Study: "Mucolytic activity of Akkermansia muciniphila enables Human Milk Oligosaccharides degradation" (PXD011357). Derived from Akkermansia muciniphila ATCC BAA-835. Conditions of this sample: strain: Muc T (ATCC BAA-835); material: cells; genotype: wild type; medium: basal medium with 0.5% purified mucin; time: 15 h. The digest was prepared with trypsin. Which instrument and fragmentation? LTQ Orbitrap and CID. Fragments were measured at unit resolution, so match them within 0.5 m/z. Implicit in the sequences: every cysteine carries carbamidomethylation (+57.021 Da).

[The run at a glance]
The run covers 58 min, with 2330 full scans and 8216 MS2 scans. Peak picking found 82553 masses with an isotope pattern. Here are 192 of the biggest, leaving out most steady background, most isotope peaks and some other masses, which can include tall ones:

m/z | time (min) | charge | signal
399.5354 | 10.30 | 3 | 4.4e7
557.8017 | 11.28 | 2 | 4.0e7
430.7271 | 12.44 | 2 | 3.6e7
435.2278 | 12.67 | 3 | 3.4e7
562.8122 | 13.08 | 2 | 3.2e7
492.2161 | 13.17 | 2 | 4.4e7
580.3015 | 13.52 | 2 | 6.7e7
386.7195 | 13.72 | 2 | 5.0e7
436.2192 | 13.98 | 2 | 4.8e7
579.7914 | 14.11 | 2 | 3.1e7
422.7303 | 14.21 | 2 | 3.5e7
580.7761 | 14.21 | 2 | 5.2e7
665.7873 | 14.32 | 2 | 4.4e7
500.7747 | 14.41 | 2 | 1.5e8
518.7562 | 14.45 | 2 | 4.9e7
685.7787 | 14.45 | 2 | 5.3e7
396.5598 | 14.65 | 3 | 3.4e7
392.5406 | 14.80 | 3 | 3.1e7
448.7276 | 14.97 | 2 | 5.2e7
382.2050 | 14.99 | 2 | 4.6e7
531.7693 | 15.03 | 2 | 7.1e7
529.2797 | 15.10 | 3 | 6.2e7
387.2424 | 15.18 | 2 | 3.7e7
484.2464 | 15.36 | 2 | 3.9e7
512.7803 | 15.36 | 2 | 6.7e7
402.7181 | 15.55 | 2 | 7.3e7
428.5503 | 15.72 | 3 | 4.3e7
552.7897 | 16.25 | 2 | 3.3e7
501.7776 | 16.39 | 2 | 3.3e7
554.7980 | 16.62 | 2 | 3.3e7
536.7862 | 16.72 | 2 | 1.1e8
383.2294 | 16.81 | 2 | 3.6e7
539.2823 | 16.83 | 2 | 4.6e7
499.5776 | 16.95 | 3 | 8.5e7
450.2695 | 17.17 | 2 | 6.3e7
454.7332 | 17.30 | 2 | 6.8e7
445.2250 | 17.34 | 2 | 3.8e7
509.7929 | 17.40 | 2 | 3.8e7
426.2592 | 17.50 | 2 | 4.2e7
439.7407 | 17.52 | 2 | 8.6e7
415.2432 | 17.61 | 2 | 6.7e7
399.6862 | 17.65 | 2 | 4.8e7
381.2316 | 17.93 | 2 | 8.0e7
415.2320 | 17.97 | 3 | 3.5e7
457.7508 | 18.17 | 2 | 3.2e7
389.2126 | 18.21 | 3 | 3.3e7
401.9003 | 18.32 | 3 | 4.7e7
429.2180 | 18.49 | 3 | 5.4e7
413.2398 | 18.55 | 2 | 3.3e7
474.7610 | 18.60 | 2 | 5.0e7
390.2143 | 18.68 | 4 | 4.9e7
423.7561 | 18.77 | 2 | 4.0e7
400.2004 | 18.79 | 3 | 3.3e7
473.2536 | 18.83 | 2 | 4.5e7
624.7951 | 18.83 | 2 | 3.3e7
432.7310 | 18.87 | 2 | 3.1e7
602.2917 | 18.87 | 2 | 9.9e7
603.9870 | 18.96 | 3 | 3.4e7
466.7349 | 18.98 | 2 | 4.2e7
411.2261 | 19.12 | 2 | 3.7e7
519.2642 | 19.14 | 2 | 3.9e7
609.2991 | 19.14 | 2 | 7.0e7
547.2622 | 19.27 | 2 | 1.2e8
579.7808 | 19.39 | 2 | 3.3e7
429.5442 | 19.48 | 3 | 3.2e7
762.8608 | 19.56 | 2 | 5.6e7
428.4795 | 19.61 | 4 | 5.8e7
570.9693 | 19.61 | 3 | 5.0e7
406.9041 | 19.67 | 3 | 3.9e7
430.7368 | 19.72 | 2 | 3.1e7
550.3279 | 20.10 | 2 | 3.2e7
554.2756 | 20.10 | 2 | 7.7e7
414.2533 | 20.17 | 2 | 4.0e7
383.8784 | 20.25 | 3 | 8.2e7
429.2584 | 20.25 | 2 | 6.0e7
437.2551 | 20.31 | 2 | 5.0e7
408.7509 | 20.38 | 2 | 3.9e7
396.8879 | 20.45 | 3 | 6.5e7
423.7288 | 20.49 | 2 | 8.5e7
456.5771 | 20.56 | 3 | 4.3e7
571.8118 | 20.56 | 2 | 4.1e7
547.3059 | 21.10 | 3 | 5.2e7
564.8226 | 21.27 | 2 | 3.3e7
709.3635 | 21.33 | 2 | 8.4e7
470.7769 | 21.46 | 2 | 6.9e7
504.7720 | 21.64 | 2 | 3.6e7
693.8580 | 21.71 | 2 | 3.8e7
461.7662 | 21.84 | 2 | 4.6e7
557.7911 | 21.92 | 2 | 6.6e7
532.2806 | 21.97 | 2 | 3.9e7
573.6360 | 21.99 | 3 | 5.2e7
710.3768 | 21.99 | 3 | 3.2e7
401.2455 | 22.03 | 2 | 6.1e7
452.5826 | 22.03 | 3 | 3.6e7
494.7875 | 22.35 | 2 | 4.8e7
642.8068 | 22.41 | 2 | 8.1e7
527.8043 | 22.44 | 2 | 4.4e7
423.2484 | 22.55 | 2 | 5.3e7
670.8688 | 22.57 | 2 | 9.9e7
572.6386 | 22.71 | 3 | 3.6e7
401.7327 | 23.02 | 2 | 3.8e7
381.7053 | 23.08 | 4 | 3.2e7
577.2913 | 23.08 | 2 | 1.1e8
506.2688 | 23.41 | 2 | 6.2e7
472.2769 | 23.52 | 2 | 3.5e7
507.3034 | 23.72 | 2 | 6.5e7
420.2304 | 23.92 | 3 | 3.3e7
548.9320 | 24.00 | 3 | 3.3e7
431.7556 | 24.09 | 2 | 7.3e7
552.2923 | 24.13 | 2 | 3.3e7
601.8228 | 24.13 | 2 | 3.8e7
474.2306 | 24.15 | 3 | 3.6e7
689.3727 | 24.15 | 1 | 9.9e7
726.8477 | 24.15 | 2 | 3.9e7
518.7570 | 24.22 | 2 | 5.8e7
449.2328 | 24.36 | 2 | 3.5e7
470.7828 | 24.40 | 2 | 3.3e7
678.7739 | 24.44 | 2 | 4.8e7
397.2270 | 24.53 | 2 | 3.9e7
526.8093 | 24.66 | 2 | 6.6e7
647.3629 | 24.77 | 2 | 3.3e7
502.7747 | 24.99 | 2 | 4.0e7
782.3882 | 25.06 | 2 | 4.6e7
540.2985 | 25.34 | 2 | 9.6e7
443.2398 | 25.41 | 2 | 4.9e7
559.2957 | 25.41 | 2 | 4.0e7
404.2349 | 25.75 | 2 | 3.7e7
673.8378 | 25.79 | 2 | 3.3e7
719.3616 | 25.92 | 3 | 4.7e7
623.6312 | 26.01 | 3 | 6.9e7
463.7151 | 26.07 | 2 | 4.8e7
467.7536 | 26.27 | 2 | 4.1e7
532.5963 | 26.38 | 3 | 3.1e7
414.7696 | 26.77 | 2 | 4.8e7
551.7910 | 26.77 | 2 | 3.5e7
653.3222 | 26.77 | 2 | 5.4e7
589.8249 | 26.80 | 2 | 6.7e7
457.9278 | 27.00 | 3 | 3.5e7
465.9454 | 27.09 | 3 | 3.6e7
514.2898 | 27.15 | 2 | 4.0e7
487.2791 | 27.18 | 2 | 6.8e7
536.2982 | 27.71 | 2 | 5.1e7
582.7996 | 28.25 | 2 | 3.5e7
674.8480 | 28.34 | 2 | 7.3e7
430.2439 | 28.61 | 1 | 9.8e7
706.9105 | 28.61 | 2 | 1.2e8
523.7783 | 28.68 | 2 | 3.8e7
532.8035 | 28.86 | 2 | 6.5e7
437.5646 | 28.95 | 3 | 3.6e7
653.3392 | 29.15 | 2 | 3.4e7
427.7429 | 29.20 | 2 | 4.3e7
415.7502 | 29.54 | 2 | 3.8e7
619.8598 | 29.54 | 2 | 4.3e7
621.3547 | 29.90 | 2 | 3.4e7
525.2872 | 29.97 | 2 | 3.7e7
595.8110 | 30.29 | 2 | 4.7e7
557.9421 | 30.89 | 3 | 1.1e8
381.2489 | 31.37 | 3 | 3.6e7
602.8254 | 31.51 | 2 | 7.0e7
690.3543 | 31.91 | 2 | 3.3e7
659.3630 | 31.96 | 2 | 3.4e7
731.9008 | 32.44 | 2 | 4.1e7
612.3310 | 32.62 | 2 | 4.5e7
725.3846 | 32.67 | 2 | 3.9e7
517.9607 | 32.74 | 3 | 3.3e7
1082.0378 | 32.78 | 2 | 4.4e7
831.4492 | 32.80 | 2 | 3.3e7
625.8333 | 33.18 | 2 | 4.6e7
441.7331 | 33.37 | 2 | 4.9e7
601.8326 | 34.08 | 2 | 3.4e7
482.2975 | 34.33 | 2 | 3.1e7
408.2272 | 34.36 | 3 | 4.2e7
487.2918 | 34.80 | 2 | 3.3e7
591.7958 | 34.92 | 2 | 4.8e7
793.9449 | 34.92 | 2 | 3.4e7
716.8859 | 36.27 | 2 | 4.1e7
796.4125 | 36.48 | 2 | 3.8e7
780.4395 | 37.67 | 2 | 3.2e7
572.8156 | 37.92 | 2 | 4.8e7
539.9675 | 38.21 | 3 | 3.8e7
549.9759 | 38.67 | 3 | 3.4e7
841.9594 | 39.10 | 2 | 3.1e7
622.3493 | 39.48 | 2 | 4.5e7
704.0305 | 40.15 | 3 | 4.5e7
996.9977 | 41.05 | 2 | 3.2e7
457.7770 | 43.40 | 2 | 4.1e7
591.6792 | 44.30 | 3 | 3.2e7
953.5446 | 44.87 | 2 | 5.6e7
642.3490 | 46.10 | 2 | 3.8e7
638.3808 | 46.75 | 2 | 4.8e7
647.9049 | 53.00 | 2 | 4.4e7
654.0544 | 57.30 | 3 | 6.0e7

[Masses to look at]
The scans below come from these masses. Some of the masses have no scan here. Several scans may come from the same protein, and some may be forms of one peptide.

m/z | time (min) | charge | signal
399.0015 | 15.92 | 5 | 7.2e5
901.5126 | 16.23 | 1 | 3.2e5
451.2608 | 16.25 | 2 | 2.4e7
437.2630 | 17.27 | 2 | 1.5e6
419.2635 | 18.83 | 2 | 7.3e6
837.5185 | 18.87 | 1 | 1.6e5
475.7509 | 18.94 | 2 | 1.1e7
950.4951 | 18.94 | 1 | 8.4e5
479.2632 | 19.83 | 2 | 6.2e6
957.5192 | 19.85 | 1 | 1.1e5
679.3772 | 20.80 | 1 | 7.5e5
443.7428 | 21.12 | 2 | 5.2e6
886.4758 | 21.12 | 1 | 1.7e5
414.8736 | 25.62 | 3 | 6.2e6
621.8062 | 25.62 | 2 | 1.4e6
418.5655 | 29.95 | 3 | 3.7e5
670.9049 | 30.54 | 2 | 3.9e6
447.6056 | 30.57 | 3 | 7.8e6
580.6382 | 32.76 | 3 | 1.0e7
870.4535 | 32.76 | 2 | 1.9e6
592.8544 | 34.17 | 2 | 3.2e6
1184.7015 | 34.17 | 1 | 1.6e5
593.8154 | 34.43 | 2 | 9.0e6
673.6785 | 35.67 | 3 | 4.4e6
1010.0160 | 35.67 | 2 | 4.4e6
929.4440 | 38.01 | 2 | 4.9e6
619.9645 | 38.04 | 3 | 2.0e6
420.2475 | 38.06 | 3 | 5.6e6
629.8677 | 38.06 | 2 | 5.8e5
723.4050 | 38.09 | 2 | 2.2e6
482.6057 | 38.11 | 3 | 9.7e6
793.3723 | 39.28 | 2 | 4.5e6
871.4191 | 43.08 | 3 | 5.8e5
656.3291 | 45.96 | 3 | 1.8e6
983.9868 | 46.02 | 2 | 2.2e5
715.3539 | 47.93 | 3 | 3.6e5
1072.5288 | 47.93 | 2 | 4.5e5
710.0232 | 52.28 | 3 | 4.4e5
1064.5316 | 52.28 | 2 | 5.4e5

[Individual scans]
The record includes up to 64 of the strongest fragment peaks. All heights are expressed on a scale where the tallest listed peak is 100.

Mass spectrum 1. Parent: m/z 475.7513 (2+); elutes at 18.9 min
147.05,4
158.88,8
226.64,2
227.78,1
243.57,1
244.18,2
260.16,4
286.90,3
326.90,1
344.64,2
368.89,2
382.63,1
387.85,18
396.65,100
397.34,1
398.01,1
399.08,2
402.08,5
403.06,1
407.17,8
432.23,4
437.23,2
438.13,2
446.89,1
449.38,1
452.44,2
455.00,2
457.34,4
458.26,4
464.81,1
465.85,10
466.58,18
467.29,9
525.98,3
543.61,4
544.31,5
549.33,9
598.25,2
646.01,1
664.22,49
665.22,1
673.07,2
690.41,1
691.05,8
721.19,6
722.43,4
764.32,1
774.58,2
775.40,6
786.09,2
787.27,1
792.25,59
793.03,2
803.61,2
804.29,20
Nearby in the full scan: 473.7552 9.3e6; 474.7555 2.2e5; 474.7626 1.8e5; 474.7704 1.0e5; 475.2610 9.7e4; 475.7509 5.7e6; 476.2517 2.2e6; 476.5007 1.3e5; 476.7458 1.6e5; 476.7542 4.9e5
Annotation: 147.05 y1+ +K, 260.16 y2+ +I, 407.17 y3+ +F, 549.33 y5+ +AA, 664.22 y6+ +D, 792.25 y7+ +Q, 396.65 y7++, 432.23 y8++ +A, 158.88 b2+ +SA, 286.90 b3+ +Q, 402.08 b4+ +D, 544.31 b6+ +AA, 691.05 b7+ +F, 804.29 b8+ +I, 775.40 y7-NH3+, 387.85 y7-H2O++, 455.00 b5-H2O+, 673.07 b7-H2O+, 466.58 p-H2O++, 403.06 b4+ M+1, 665.22 y6+ M+1
Candidates, best first:
1. SAQDAAFIK (very high, 99%)

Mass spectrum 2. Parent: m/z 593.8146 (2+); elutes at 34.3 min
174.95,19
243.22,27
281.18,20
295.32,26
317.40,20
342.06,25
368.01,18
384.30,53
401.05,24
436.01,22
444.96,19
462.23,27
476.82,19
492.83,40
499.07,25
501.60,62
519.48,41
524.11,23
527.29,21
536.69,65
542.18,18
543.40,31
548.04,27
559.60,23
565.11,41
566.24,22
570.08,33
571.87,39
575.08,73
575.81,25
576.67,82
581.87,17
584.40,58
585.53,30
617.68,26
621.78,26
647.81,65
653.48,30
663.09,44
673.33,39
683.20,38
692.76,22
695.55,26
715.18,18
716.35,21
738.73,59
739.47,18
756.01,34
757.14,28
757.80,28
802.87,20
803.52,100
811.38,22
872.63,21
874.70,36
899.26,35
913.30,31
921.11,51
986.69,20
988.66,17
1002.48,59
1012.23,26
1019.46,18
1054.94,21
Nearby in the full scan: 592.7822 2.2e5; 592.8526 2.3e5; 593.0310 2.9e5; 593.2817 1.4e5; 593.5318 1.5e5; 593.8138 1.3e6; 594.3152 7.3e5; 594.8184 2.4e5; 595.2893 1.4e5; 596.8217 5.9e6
Annotation: 174.95 y1+ +R, 803.52 y6+, 874.70 y7+ +A, 1002.48 y8+ +Q, 384.30 b4+, 899.26 b8+, 295.32 b3-H2O+, 811.38 b7-NH3+
Candidates, best first:
1. AIQAWEEALR (very high, 98%)

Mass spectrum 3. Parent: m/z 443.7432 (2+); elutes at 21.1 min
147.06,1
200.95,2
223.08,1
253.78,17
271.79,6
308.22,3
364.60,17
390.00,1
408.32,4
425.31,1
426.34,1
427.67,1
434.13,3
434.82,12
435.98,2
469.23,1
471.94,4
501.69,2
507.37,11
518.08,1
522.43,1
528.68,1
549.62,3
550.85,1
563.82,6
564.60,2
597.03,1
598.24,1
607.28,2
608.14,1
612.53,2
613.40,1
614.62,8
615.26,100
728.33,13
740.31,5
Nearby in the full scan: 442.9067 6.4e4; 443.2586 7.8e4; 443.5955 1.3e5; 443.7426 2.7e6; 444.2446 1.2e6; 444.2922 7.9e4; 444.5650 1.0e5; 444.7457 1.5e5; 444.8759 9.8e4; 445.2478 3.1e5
Annotation: 615.26 y5+, 308.22 y5++, 728.33 y6+ +I, 364.60 y6++, 408.32 y7++ +S, 740.31 b7+, 434.82 p-H2O++
Candidates, best first:
1. ASIPQGWK (very high, 99%)

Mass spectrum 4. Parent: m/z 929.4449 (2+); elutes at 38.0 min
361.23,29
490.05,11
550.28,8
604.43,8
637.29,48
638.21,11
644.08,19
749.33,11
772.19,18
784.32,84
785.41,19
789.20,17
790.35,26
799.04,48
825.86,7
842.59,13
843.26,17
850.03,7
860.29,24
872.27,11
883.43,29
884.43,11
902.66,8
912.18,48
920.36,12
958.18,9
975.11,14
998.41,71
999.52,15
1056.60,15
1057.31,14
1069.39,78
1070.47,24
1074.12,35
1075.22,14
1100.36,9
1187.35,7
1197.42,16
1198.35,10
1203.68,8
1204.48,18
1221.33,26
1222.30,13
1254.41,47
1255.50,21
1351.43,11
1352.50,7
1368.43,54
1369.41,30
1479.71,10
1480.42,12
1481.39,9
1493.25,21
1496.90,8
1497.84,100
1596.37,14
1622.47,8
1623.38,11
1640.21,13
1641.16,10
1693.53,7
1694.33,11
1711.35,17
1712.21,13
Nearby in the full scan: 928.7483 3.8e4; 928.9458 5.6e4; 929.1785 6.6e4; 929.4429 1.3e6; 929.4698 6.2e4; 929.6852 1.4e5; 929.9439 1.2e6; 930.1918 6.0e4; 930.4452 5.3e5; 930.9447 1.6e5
Annotation: 550.28 y5+, 637.29 y6+ +S, 784.32 y7+ +F, 883.43 y8+ +V, 998.41 y9+ +D, 1069.39 y10+ +A, 1197.42 y11+ +Q, 1254.41 y12+ +G, 1368.43 y13+ +N, 1497.84 y14+ +E, 749.33 y14++, 799.04 y15++ +V, 872.27 y16++ +F, 361.23 b3+ +NFV, 490.05 b4+ +E, 789.20 b7+ +NGQ, 860.29 b8+ +A, 975.11 b9+ +D, 1074.12 b10+ +V, 1221.33 b11+ +F, 1351.43 y13-NH3+, 644.08 b6-NH3+, 772.19 b7-NH3+, 843.26 b8-NH3+, 958.18 b9-NH3+, 1057.31 b10-NH3+, 1203.68 b11-H2O+, 1204.48 b11-NH3+, 1622.47 b15-H2O+, 1693.53 b16-H2O+, 920.36 p-H2O++, 638.21 y6+ M+1, 785.41 y7+ M+1, 884.43 y8+ M+1, 999.52 y9+ M+1, 1070.47 y10+ M+1, 1075.22 b10+ M+1, 1198.35 y11+ M+1, 1222.30 b11+ M+1, 1255.50 y12+ M+1, 1352.50 y13-NH3+ M+1, 1369.41 y13+ M+1
Candidates, best first:
1. NFVENGQADVFSNAFAK (very high, 99%)

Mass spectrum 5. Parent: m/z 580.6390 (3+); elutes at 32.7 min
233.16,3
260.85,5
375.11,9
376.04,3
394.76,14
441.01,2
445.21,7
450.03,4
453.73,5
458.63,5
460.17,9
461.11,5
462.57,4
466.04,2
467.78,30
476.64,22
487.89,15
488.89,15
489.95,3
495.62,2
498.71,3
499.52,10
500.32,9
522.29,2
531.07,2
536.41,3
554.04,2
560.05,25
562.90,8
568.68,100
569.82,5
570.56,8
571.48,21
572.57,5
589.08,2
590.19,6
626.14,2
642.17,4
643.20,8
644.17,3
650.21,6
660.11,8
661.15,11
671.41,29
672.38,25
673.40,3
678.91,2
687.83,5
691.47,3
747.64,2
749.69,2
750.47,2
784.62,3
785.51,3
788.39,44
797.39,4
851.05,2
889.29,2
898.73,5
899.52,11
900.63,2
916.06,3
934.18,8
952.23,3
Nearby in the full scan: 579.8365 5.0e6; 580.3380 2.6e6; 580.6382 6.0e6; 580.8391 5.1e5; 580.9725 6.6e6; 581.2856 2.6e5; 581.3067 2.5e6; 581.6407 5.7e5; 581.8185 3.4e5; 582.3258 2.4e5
Annotation: 590.19 y5+, 691.47 y6+ +T, 788.39 y7+ +P, 394.76 y7++, 445.21 y8++ +T, 687.83 y13++, 750.47 b7+, 476.64 b9++ +TT, 797.39 b15++, 467.78 b9-H2O++
Candidates, best first:
1. DLHEAIATTPTSWAVK (very high, 99%)

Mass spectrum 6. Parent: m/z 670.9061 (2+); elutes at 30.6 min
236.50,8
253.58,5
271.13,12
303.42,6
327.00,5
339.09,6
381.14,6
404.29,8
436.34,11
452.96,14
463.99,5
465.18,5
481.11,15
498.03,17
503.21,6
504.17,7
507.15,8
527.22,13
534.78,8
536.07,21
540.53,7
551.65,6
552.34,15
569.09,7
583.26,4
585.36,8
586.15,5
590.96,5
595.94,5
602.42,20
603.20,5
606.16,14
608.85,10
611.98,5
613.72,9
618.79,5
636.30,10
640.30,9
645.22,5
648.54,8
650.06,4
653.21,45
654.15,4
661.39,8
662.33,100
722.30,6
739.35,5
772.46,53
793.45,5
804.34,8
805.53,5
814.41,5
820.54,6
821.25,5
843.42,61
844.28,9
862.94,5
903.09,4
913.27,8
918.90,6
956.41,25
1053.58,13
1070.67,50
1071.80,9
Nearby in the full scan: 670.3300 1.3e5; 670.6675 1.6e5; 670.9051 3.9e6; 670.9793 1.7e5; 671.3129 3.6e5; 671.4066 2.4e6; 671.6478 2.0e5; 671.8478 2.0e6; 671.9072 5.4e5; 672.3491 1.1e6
Annotation: 404.29 y3+ +TKR, 503.21 y4+ +V, 602.42 y5+ +V, 772.46 y7+ +GL, 843.42 y8+ +A, 1070.67 y10+ +NL, 536.07 y10++, 271.13 b3+ +NGV, 739.35 b8+, 1053.58 y10-NH3+, 481.11 b5-NH3+, 552.34 b6-NH3+, 722.30 b8-NH3+, 820.54 b9-H2O+, 585.36 y5-NH3+ or y11++, 662.33 p-H2O++, 844.28 y8+ M+1, 1071.80 y10+ M+1
Candidates, best first:
1. NGVNLAGLVVTKR (very high, 99%)

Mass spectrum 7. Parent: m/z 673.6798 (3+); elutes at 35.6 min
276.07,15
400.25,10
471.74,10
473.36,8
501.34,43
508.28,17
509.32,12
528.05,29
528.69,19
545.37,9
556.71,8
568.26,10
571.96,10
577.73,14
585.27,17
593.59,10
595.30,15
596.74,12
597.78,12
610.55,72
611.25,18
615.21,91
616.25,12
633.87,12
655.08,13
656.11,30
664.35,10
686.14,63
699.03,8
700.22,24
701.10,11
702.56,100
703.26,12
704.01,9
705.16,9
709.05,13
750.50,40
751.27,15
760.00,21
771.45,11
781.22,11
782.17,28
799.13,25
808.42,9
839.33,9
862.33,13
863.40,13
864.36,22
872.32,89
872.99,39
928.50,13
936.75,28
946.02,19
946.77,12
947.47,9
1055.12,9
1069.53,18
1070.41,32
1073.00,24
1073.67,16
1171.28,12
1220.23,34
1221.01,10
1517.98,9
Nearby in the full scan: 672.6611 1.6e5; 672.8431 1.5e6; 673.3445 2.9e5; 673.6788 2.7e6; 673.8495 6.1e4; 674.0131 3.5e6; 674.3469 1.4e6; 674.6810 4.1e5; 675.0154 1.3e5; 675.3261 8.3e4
Annotation: 615.21 y5+, 686.14 y6+ +A, 799.13 y7+ +L, 400.25 y7++, 585.27 b5+, 700.22 b6+ +D, 1220.23 b11+, 610.55 b11++, 702.56 b13++ +LA, 760.00 b14++ +N, 808.42 b15++ +P, 781.22 y7-H2O+, 782.17 y7-NH3+, 276.07 y2+ or b2+, 501.34 y4+ or b9++, 863.40 b16-H2O++ or y16-H2O++, 872.32 y16++ or b16++, 936.75 b17++ or y17++, 616.25 y5+ M+1, 701.10 b6+ M+1
Candidates, best first:
1. FQPVLDSQSAFLANPQEK (very high, 99%)

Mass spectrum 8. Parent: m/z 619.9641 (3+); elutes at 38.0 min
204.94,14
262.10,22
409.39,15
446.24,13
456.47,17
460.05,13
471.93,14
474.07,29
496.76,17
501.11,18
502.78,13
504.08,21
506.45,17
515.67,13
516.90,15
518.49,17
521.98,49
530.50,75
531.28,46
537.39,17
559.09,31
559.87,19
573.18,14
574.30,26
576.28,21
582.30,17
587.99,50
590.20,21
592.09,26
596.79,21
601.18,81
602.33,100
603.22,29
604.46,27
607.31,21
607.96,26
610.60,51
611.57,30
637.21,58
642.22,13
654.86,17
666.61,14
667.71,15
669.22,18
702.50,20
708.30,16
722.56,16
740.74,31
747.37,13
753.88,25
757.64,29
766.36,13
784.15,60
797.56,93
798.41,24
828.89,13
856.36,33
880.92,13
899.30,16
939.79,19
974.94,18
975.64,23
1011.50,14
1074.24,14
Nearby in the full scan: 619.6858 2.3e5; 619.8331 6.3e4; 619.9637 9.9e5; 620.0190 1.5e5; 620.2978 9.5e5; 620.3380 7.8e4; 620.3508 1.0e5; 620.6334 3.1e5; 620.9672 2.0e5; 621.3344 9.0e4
Annotation: 637.21 y6+, 784.15 y7+ +F, 262.10 b2+ +NF, 654.86 b12++, 747.37 b14++ +NA, 856.36 b16++ +FA, 766.36 y7-H2O+, 602.33 b11-H2O++
Candidates, best first:
1. NFVENGQADVFSNAFAK (high, 90%)

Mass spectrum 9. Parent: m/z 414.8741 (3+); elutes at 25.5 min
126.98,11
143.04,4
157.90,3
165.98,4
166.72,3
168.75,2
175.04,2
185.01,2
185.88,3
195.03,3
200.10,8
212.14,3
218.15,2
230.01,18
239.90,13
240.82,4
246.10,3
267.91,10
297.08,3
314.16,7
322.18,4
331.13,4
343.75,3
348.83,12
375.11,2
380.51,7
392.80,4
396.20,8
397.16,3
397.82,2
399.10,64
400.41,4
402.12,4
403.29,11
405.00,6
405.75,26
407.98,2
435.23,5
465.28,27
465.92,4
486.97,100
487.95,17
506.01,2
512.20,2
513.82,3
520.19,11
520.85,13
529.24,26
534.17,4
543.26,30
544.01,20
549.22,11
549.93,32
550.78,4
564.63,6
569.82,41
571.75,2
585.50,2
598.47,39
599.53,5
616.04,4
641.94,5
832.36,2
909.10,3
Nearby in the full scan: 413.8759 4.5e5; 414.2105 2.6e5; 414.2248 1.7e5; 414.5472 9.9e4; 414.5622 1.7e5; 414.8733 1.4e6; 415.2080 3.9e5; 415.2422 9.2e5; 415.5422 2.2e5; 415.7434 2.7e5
Annotation: 175.04 y1+ +R, 832.36 y6+, 465.28 y7++ +P, 529.24 y8++ +Q, 314.16 b3+ +NAQ, 520.19 y8-H2O++, 297.08 b3-NH3+
Candidates, best first:
1. NAQPEFMHLR (high, 90%)

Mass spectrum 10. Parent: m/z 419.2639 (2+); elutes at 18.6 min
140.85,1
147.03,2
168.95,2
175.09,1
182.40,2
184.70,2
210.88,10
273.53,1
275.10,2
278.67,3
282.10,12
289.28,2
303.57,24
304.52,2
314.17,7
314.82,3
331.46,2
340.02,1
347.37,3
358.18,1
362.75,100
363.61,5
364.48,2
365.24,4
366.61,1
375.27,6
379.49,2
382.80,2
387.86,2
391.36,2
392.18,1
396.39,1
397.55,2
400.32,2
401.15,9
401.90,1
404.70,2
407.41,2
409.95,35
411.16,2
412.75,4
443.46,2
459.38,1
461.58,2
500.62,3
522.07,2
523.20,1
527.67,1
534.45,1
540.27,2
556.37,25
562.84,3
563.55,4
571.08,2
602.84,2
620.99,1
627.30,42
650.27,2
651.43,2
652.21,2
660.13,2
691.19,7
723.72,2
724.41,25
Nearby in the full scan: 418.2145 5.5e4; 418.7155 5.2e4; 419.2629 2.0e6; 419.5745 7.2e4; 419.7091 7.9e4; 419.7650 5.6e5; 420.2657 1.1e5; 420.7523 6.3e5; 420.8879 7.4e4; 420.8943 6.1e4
Annotation: 275.10 y2+ +QK, 556.37 y5+ +PLA, 278.67 y5++, 627.30 y6+ +A, 314.17 y6++, 724.41 y7+ +P, 362.75 y7++, 210.88 b2+ +LP, 282.10 b3+ +A, 691.19 b7+, 409.95 p-H2O++
Candidates, best first:
1. LPAPLAQK (very high, 99%)

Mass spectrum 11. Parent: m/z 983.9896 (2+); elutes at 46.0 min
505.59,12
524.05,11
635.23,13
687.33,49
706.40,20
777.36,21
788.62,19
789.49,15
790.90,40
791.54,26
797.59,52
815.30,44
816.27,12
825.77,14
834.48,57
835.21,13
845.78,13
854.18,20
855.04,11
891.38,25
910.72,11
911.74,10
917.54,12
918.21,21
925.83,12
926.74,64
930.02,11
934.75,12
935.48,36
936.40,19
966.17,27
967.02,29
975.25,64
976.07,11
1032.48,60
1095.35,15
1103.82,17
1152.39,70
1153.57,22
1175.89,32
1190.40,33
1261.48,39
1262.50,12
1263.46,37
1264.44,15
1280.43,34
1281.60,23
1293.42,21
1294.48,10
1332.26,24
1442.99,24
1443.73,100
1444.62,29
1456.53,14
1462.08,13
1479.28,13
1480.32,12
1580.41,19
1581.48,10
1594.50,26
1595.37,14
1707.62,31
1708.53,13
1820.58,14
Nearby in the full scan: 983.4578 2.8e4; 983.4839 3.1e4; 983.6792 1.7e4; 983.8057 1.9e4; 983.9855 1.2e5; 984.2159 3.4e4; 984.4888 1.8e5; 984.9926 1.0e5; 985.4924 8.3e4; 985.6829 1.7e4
Annotation: 635.23 y5+, 706.40 y6+ +A, 777.36 y7+ +A, 1095.35 y10+ +NGF, 1152.39 y11+ +G, 1280.43 y12+ +Q, 1443.73 y13+ +Y, 790.90 y14++ +H, 834.48 y15++ +S, 926.74 y17++ +AL, 524.05 b5+, 687.33 b6+ +Y, 815.30 b7+ +Q, 1190.40 b11+, 1261.48 b12+ +A, 1594.50 b15+ +AFD, 1707.62 b16+ +I, 1820.58 b17+ +L, 854.18 b8-H2O+, 975.25 p-H2O++, 816.27 b7+ M+1, 855.04 b8-H2O+ M+1, 1153.57 y11+ M+1, 1262.50 b12+ M+1, 1281.60 y12+ M+1, 1444.62 y13+ M+1, 1595.37 b15+ M+1, 1708.53 b16+ M+1
Candidates, best first:
1. DALSHYQGNGFAAFDILK (very high, 99%)

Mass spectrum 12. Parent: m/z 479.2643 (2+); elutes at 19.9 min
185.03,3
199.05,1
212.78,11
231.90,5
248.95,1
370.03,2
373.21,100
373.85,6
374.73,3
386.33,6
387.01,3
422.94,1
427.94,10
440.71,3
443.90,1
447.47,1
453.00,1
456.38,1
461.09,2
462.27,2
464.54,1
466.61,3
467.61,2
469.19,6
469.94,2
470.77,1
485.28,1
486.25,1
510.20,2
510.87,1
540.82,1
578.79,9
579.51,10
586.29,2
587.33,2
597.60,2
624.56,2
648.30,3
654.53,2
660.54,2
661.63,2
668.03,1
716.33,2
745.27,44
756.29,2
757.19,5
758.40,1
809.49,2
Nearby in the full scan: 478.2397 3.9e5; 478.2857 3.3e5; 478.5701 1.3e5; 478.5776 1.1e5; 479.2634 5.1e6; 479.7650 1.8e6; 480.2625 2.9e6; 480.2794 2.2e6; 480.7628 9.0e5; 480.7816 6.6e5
Annotation: 462.27 y4+, 231.90 y4++, 648.30 y6+ +AD, 745.27 y7+ +P, 373.21 y7++, 212.78 b2+ +LV, 185.03 a2+
Candidates, best first:
1. LVPADGMVR (high, 85%)
2. something else (very low, 15%)

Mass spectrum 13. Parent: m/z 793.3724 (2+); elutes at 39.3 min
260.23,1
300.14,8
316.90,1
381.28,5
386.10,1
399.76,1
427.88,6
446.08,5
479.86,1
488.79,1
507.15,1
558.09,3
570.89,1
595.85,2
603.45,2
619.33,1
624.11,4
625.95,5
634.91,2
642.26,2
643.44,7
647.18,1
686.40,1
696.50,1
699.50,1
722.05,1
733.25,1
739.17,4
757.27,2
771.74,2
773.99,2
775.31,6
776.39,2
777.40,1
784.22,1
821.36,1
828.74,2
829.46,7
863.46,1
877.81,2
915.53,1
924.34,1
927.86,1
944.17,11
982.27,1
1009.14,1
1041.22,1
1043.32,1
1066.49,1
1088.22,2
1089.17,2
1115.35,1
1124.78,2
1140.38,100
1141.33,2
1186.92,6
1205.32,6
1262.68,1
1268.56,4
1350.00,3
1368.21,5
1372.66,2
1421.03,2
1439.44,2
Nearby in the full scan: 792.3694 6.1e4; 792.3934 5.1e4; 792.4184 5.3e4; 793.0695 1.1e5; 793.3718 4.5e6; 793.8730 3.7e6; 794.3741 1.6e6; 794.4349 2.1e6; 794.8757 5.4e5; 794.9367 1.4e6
Annotation: 381.28 y3+ +YAK, 643.44 y5+ +YV, 829.46 y6+ +W, 944.17 y7+ +D, 1140.38 y9+ +PV, 1268.56 y10+ +Q, 634.91 y10++, 446.08 b4+, 642.26 b6+ +PV, 1205.32 b10+, 300.14 b3-H2O+, 624.11 b6-H2O+, 739.17 b7-H2O+, 1089.17 b9-NH3+, 1141.33 y9+ M+1
Candidates, best first:
1. EGMQPVDWYVYAK (very high, 99%)

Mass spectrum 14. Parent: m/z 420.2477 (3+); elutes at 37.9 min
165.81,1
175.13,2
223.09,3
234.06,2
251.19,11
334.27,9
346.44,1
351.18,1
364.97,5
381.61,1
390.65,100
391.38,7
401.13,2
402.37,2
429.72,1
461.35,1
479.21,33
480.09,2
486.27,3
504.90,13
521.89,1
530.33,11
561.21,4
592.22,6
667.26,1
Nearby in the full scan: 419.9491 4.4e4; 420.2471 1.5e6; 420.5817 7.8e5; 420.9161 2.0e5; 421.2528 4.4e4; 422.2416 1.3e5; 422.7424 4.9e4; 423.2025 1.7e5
Annotation: 175.13 y1+ +R, 401.13 y3+ +LL, 530.33 y4+ +E, 334.27 y5++ +H, 390.65 y6++ +I, 504.90 y8++ +LD, 561.21 y9++ +L, 251.19 b2+ +HL, 479.21 b4+ +LD, 592.22 b5+ +I, 364.97 b6++ +H, 486.27 b8++ +EL, 480.09 b4+ M+1
Candidates, best first:
1. HLLDIHELLR (very high, 99%)

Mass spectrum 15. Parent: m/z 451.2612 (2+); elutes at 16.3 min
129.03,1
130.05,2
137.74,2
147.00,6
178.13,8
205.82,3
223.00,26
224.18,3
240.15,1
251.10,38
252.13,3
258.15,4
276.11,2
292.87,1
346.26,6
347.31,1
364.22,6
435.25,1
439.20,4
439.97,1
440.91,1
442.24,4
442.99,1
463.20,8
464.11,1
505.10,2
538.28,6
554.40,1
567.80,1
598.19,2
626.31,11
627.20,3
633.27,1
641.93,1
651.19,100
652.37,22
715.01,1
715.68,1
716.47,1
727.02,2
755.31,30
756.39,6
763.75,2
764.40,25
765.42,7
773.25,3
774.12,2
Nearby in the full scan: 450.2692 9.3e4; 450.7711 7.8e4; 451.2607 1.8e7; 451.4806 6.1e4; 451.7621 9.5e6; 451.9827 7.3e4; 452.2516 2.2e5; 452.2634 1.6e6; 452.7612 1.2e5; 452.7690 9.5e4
Annotation: 147.00 y1+ +K, 276.11 y2+ +E, 439.20 y3+ +Y, 538.28 y4+ +V, 651.19 y5+ +L, 764.40 y6+ +I, 251.10 b2+ +HI, 364.22 b3+ +L, 463.20 b4+ +V, 626.31 b5+ +Y, 755.31 b6+ +E, 258.15 y2-H2O+, 346.26 b3-H2O+, 223.00 a2+ or b4-H2O++, 442.24 p-H2O++, 464.11 b4+ M+1, 627.20 b5+ M+1, 652.37 y5+ M+1, 756.39 b6+ M+1, 765.42 y6+ M+1
Candidates, best first:
1. HILVYEK (very high, 99%)

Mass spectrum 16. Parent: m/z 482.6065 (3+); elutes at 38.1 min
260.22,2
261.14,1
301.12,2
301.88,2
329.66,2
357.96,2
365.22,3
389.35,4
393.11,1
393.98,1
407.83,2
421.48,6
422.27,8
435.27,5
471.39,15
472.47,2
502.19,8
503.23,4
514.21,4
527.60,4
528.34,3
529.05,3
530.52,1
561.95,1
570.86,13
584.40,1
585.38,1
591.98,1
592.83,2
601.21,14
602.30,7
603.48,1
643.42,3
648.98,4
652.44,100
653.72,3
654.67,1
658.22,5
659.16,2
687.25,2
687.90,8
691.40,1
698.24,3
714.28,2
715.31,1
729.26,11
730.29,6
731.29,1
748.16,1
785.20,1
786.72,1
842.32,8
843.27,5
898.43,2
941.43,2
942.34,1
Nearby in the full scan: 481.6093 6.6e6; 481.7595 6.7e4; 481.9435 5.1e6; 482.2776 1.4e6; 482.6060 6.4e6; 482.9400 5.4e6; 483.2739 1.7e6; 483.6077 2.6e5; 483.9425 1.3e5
Annotation: 698.24 y6+, 898.43 y8+ +TV, 514.21 y9++ +E, 570.86 y10++ +L, 652.44 y11++ +Y, 687.90 y12++ +A, 422.27 b8-H2O++
Candidates, best first:
1. AAYLETVLSTHLK (very high, 99%)

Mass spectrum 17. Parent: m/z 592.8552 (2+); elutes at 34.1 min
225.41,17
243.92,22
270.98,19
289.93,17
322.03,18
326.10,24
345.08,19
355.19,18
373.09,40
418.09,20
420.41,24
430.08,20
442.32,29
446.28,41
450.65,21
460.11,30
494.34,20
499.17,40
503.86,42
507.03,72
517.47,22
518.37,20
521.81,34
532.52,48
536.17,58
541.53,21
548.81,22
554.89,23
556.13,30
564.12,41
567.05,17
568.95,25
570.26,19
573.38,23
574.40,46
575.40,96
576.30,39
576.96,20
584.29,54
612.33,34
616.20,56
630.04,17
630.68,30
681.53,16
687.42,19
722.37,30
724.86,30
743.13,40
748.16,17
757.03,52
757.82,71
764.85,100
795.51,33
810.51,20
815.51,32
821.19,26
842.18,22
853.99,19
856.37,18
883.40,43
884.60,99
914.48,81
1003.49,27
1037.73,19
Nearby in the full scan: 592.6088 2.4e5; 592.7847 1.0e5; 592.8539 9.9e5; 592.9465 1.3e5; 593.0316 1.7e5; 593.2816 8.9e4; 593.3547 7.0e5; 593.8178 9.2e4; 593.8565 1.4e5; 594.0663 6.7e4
Relative to scan 6, the neutral mass is about 156.10 Da lighter. The peaks in common include that scan's b3+. Moved by the same mass: scan 6's y5+ to 446.28 (y4+ here), y7+ to 616.20 (y6+ here), y8+ to 687.42 (y7+ here), y10+ to 914.48 (y9+ here).
Annotation: 446.28 y4+, 616.20 y6+ +GL, 687.42 y7+ +A, 914.48 y9+ +NL, 270.98 b3+ +NGV, 722.37 b8-NH3+
Candidates, best first:
1. NGVNLAGLVVTK (high, 95%)

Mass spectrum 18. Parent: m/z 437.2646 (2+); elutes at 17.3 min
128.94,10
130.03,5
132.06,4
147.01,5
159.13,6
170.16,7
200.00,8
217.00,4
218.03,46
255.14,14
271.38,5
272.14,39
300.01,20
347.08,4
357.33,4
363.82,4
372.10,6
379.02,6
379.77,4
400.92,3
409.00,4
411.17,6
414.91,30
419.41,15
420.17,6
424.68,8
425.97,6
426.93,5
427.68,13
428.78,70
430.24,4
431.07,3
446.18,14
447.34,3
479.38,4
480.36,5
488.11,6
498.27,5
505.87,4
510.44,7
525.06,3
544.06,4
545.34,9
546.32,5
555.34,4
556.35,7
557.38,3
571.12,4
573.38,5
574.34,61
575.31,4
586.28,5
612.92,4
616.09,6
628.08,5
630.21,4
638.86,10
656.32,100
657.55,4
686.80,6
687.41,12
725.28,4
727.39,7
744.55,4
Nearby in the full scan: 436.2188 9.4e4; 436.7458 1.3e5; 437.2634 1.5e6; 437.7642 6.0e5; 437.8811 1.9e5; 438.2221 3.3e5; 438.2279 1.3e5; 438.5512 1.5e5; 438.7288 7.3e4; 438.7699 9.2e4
Annotation: 147.01 y1+ +K, 218.03 y2+ +A, 347.08 y3+ +E, 446.18 y4+ +V, 574.34 y5+ +K, 687.41 y6+ +I, 300.01 b2+ +WI, 656.32 b5+ +KVE, 727.39 b6+ +A, 200.00 y2-H2O+, 556.35 y5-H2O+, 411.17 b3-NH3+, 255.14 b4-H2O++, 272.14 a2+, 447.34 y4+ M+1, 575.31 y5+ M+1
Candidates, best first:
1. WIKVEAK (very high, 99%)

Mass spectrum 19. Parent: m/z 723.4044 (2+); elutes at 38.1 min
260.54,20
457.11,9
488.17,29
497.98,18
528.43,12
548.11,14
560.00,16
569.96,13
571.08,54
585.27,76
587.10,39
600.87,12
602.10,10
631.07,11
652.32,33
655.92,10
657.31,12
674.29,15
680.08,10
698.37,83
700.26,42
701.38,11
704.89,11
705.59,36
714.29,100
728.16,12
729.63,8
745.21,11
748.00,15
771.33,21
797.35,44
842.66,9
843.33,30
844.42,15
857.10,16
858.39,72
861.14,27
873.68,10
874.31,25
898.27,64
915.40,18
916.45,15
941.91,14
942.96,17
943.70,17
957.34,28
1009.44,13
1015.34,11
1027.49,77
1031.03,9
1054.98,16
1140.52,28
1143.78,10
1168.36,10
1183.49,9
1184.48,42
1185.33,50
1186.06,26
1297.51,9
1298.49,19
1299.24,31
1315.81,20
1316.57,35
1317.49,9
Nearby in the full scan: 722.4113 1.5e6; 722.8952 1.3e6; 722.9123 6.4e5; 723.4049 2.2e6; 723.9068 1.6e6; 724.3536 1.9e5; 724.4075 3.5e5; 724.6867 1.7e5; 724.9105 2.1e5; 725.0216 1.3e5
The same neutral mass as scan 16, in a different charge state and at about the same time. The peaks in common include scan 16's y6+, y8+, y10++ and y11++.
Annotation: 497.98 y4+, 585.27 y5+ +S, 698.37 y6+ +L, 797.35 y7+ +V, 898.27 y8+ +T, 1027.49 y9+ +E, 1140.52 y10+ +L, 571.08 y10++, 652.32 y11++ +Y, 548.11 b5+, 1009.44 y9-H2O+, 631.07 b6-H2O+, 843.33 b8-H2O+, 1168.36 b11-H2O+, 714.29 p-H2O++, 844.42 b8-H2O+ M+1
Candidates, best first:
1. AAYLETVLSTHLK (very high, 99%)

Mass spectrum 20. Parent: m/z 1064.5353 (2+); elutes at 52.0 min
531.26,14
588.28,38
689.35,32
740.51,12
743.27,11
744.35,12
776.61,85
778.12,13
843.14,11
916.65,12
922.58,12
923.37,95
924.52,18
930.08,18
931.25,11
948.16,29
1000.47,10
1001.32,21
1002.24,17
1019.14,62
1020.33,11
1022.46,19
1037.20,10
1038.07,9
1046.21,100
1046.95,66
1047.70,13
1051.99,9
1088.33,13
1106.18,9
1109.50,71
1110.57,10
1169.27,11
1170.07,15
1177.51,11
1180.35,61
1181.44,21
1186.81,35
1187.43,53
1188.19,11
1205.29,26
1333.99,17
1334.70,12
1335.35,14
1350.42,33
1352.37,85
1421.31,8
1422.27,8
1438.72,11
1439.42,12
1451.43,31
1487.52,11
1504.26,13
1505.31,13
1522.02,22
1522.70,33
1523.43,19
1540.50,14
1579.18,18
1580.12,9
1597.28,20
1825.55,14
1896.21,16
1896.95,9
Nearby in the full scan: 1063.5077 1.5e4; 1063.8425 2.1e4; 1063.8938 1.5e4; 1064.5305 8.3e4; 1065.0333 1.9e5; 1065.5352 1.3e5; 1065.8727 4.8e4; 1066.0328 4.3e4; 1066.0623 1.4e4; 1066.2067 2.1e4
Annotation: 531.26 y5+, 588.28 y6+ +G, 689.35 y7+ +T, 923.37 y9+ +FS, 1022.46 y10+ +V, 1109.50 y11+ +S, 1180.35 y12+ +A, 1350.42 y14+ +GL, 1451.43 y15+ +T, 1522.70 y16+ +A, 778.12 b7+, 948.16 b9+ +GL, 1019.14 b10+ +A, 1205.29 b12+ +SV, 1352.37 b13+ +F, 1439.42 b14+ +S, 1540.50 b15+ +T, 1825.55 b18+ +GPM, 1896.95 b19+ +A, 1001.32 b10-H2O+, 1088.33 b11-H2O+, 1187.43 b12-H2O+, 1177.51 a12+, 924.52 y9+ M+1, 1020.33 b10+ M+1, 1110.57 y11+ M+1, 1181.44 y12+ M+1
Candidates, best first:
1. NYQSLATGLASVFSTGPMAGR (very high, 99%)

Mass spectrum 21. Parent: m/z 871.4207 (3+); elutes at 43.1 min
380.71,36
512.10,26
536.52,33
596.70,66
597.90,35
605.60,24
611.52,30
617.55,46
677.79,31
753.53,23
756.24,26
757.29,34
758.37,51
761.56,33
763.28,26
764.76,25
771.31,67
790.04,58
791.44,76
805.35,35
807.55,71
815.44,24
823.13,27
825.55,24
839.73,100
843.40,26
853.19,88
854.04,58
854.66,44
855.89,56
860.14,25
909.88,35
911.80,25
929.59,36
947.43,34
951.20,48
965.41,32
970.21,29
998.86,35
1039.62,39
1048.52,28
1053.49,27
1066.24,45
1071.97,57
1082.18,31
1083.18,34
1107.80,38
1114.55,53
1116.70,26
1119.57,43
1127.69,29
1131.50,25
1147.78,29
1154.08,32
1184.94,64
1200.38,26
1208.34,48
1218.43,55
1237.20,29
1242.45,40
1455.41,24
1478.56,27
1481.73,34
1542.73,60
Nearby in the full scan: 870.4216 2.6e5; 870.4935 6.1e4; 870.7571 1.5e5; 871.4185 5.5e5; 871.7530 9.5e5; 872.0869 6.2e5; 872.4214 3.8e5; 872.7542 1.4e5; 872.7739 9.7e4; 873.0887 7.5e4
Annotation: 790.04 y7+, 1218.43 y11+, 753.53 y13++ +TW, 1242.45 y23++, 763.28 b7+, 1208.34 b12+, 771.31 b14++ +WF, 911.80 b17++ +PLA, 947.43 b18++ +A, 1119.57 b21++ +TEN, 1184.94 b22++ +M, 1200.38 y11-H2O+, 1053.49 b20-H2O++ or y10-H2O+
Candidates, best first:
1. KMEVSTSTDGATWFPLAATENMPK (high, 90%)

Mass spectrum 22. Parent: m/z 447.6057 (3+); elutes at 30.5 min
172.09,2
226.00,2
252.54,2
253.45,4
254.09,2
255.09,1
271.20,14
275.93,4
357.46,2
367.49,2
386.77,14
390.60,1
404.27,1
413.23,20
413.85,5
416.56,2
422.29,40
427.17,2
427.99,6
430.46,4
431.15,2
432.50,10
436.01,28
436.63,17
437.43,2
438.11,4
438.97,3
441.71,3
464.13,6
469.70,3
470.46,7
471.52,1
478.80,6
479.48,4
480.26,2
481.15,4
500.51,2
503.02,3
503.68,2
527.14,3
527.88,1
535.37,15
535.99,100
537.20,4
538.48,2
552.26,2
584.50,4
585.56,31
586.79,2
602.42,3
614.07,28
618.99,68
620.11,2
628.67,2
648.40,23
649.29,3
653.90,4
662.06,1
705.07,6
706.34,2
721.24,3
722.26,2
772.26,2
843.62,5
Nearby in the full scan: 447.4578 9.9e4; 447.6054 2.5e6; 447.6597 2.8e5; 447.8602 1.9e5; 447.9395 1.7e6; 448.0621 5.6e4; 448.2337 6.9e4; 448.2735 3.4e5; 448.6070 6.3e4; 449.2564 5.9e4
The same neutral mass as scan 6, at another charge and at about the same time. The peaks in common include scan 6's b3+, y5+, y8+ and y10++.
Annotation: 602.42 y5+, 386.77 y7++ +GL, 843.62 y8+ +A, 422.29 y8++, 478.80 y9++ +L, 535.99 y10++ +N, 585.56 y11++ +V, 614.07 y12++ +G, 172.09 b2+ +NG, 271.20 b3+ +V, 413.23 y8-H2O++, 254.09 b3-NH3+
Candidates, best first:
1. NGVNLAGLVVTKR (very high, 99%)

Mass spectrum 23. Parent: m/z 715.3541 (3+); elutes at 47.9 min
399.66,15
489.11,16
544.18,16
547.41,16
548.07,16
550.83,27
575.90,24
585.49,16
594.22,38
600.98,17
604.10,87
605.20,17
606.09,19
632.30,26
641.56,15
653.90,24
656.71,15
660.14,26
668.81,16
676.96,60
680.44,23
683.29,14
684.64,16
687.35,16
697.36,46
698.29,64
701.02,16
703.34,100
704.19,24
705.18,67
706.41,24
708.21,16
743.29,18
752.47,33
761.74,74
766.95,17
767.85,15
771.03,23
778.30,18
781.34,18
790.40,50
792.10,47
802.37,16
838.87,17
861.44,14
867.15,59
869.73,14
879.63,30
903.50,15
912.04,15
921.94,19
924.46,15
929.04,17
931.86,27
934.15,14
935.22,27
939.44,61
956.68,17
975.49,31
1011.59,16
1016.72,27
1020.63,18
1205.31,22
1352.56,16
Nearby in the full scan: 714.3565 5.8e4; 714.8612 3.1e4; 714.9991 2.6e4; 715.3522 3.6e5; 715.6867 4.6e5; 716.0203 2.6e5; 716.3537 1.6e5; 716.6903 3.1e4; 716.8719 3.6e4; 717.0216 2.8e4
Relative to scan 20, the neutral mass is about 15.98 Da heavier. The peaks in common include scan 20's b7+, b12+ and b13+. Shifted by that mass: that scan's y6+ to 604.10, y7+ to 705.18, y9+ to 939.44.
Annotation: 604.10 y6+, 705.18 y7+ +T, 792.10 y8+ +S, 939.44 y9+ +F, 869.73 y18++, 934.15 y19++ +Q, 606.09 b5+, 778.30 b7+ +AT, 1205.31 b12+, 1352.56 b13+ +F, 676.96 b13++, 771.03 b15++ +ST, 956.68 b19++, 660.14 b6-NH3+, 594.22 b12-H2O++, 761.74 b15-H2O++, 790.40 b16-H2O++, 838.87 b17-H2O++, 605.20 y6+ M+1
Candidates, best first:
1. NYQSLATGLASVFSTGPM[Oxidation]AGR (very high, 99%)

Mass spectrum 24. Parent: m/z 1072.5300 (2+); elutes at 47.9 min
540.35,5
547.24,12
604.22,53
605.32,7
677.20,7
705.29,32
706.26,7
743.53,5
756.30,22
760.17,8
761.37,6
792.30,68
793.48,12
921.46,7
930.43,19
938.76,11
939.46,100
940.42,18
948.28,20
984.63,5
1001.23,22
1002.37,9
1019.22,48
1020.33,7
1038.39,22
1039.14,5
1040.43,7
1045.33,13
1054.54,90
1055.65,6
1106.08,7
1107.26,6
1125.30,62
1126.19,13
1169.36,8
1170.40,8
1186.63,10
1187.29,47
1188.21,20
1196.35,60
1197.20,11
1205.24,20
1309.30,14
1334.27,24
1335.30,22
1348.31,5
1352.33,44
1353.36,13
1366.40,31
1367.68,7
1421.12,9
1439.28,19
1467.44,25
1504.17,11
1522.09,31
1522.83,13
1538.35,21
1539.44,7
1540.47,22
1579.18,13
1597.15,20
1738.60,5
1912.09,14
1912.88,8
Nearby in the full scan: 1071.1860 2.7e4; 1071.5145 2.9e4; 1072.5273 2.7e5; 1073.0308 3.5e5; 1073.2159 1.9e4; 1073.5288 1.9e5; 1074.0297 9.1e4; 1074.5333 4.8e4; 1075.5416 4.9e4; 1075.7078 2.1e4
Same neutral mass as scan 23, at another charge and at about the same time. The peaks in common include scan 23's b12+, b13+, y6+, y7+, y8+ and y9+.
Annotation: 547.24 y5+, 604.22 y6+ +G, 705.29 y7+ +T, 792.30 y8+ +S, 939.46 y9+ +F, 1038.39 y10+ +V, 1125.30 y11+ +S, 1196.35 y12+ +A, 1309.30 y13+ +L, 1366.40 y14+ +G, 1467.44 y15+ +T, 1538.35 y16+ +A, 1738.60 y18+ +SL, 677.20 b6+, 948.28 b9+ +TGL, 1019.22 b10+ +A, 1106.08 b11+ +S, 1205.24 b12+ +V, 1352.33 b13+ +F, 1439.28 b14+ +S, 1540.47 b15+ +T, 1348.31 y14-H2O+, 760.17 b7-H2O+, 930.43 b9-H2O+, 1001.23 b10-H2O+, 1187.29 b12-H2O+, 1334.27 b13-H2O+, 605.32 y6+ M+1, 706.26 y7+ M+1, 793.48 y8+ M+1, 940.42 y9+ M+1, 1002.37 b10-H2O+ M+1, 1126.19 y11+ M+1, 1188.21 b12-H2O+ M+1, 1197.20 y12+ M+1, 1335.30 b13-H2O+ M+1, 1353.36 b13+ M+1, 1539.44 y16+ M+1
Candidates, best first:
1. NYQSLATGLASVFSTGPM[Oxidation]AGR (very high, 99%)

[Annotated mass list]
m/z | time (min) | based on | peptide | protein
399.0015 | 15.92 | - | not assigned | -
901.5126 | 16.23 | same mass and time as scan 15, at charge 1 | HILVYEK | Tetratricopeptide TPR_2 repeat protein (B2UL83)
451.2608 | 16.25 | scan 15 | HILVYEK | Tetratricopeptide TPR_2 repeat protein (B2UL83)
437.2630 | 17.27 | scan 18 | WIKVEAK | Tetratricopeptide TPR_2 repeat protein (B2UL83)
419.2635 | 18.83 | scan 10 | LPAPLAQK | Tetratricopeptide TPR_2 repeat protein (B2UL83)
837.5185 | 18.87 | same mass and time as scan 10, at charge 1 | LPAPLAQK | Tetratricopeptide TPR_2 repeat protein (B2UL83)
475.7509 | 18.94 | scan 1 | SAQDAAFIK | Tetratricopeptide TPR_2 repeat protein (B2UL83)
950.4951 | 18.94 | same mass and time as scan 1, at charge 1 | SAQDAAFIK | Tetratricopeptide TPR_2 repeat protein (B2UL83)
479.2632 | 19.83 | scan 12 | LVPADGMVR | Tetratricopeptide TPR_2 repeat protein (B2UL83)
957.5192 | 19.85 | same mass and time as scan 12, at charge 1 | LVPADGMVR | Tetratricopeptide TPR_2 repeat protein (B2UL83)
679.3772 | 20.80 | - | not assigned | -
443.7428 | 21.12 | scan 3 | ASIPQGWK | Tetratricopeptide TPR_2 repeat protein (B2UL83)
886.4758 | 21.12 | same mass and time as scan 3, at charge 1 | ASIPQGWK | Tetratricopeptide TPR_2 repeat protein (B2UL83)
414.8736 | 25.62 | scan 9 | NAQPEFMHLR | Tetratricopeptide TPR_2 repeat protein (B2UL83)
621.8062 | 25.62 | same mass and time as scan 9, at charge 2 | NAQPEFMHLR | Tetratricopeptide TPR_2 repeat protein (B2UL83)
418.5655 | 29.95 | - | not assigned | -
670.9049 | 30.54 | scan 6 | NGVNLAGLVVTKR | Tetratricopeptide TPR_2 repeat protein (B2UL83)
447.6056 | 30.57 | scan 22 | NGVNLAGLVVTKR | Tetratricopeptide TPR_2 repeat protein (B2UL83)
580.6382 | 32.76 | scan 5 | DLHEAIATTPTSWAVK | Tetratricopeptide TPR_2 repeat protein (B2UL83)
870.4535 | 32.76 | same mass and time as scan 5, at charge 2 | DLHEAIATTPTSWAVK | Tetratricopeptide TPR_2 repeat protein (B2UL83)
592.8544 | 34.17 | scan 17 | NGVNLAGLVVTK | Tetratricopeptide TPR_2 repeat protein (B2UL83)
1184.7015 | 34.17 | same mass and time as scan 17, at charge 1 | NGVNLAGLVVTK | Tetratricopeptide TPR_2 repeat protein (B2UL83)
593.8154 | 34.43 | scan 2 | AIQAWEEALR | Tetratricopeptide TPR_2 repeat protein (B2UL83)
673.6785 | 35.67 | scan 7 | FQPVLDSQSAFLANPQEK | Tetratricopeptide TPR_2 repeat protein (B2UL83)
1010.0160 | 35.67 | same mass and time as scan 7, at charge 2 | FQPVLDSQSAFLANPQEK | Tetratricopeptide TPR_2 repeat protein (B2UL83)
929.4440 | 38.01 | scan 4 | NFVENGQADVFSNAFAK | Tetratricopeptide TPR_2 repeat protein (B2UL83)
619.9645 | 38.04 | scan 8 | NFVENGQADVFSNAFAK | Tetratricopeptide TPR_2 repeat protein (B2UL83)
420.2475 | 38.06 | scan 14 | HLLDIHELLR | Tetratricopeptide TPR_2 repeat protein (B2UL83)
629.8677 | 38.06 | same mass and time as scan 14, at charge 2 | HLLDIHELLR | Tetratricopeptide TPR_2 repeat protein (B2UL83)
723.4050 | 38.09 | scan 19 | AAYLETVLSTHLK | Tetratricopeptide TPR_2 repeat protein (B2UL83)
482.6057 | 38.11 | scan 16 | AAYLETVLSTHLK | Tetratricopeptide TPR_2 repeat protein (B2UL83)
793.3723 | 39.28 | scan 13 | EGMQPVDWYVYAK | Tetratricopeptide TPR_2 repeat protein (B2UL83)
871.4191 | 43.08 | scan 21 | KMEVSTSTDGATWFPLAATENMPK | Tetratricopeptide TPR_2 repeat protein (B2UL83)
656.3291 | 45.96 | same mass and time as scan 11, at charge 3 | DALSHYQGNGFAAFDILK | Tetratricopeptide TPR_2 repeat protein (B2UL83)
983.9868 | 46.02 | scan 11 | DALSHYQGNGFAAFDILK | Tetratricopeptide TPR_2 repeat protein (B2UL83)
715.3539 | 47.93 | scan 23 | NYQSLATGLASVFSTGPM[Oxidation]AGR | Tetratricopeptide TPR_2 repeat protein (B2UL83)
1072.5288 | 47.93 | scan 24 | NYQSLATGLASVFSTGPM[Oxidation]AGR | Tetratricopeptide TPR_2 repeat protein (B2UL83)
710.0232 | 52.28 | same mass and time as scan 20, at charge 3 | NYQSLATGLASVFSTGPMAGR | Tetratricopeptide TPR_2 repeat protein (B2UL83)
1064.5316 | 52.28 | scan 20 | NYQSLATGLASVFSTGPMAGR | Tetratricopeptide TPR_2 repeat protein (B2UL83)

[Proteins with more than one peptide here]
- Scans 1, 2, 3, 4, 5, 6, 7, 8, 9, 10, 11, 12, 13, 14, 15, 16, 17, 18, 19, 20, 21, 22, 23 and 24: 19 peptides of Tetratricopeptide TPR_2 repeat protein (Amuc_0025, B2UL83). These scans cover residues 72-79, 117-126, 140-148, 192-212, 419-428, 448-478, 499-545, 562-578, 640-656, 696-708, 717-740 and 754-777 of its 777 residues.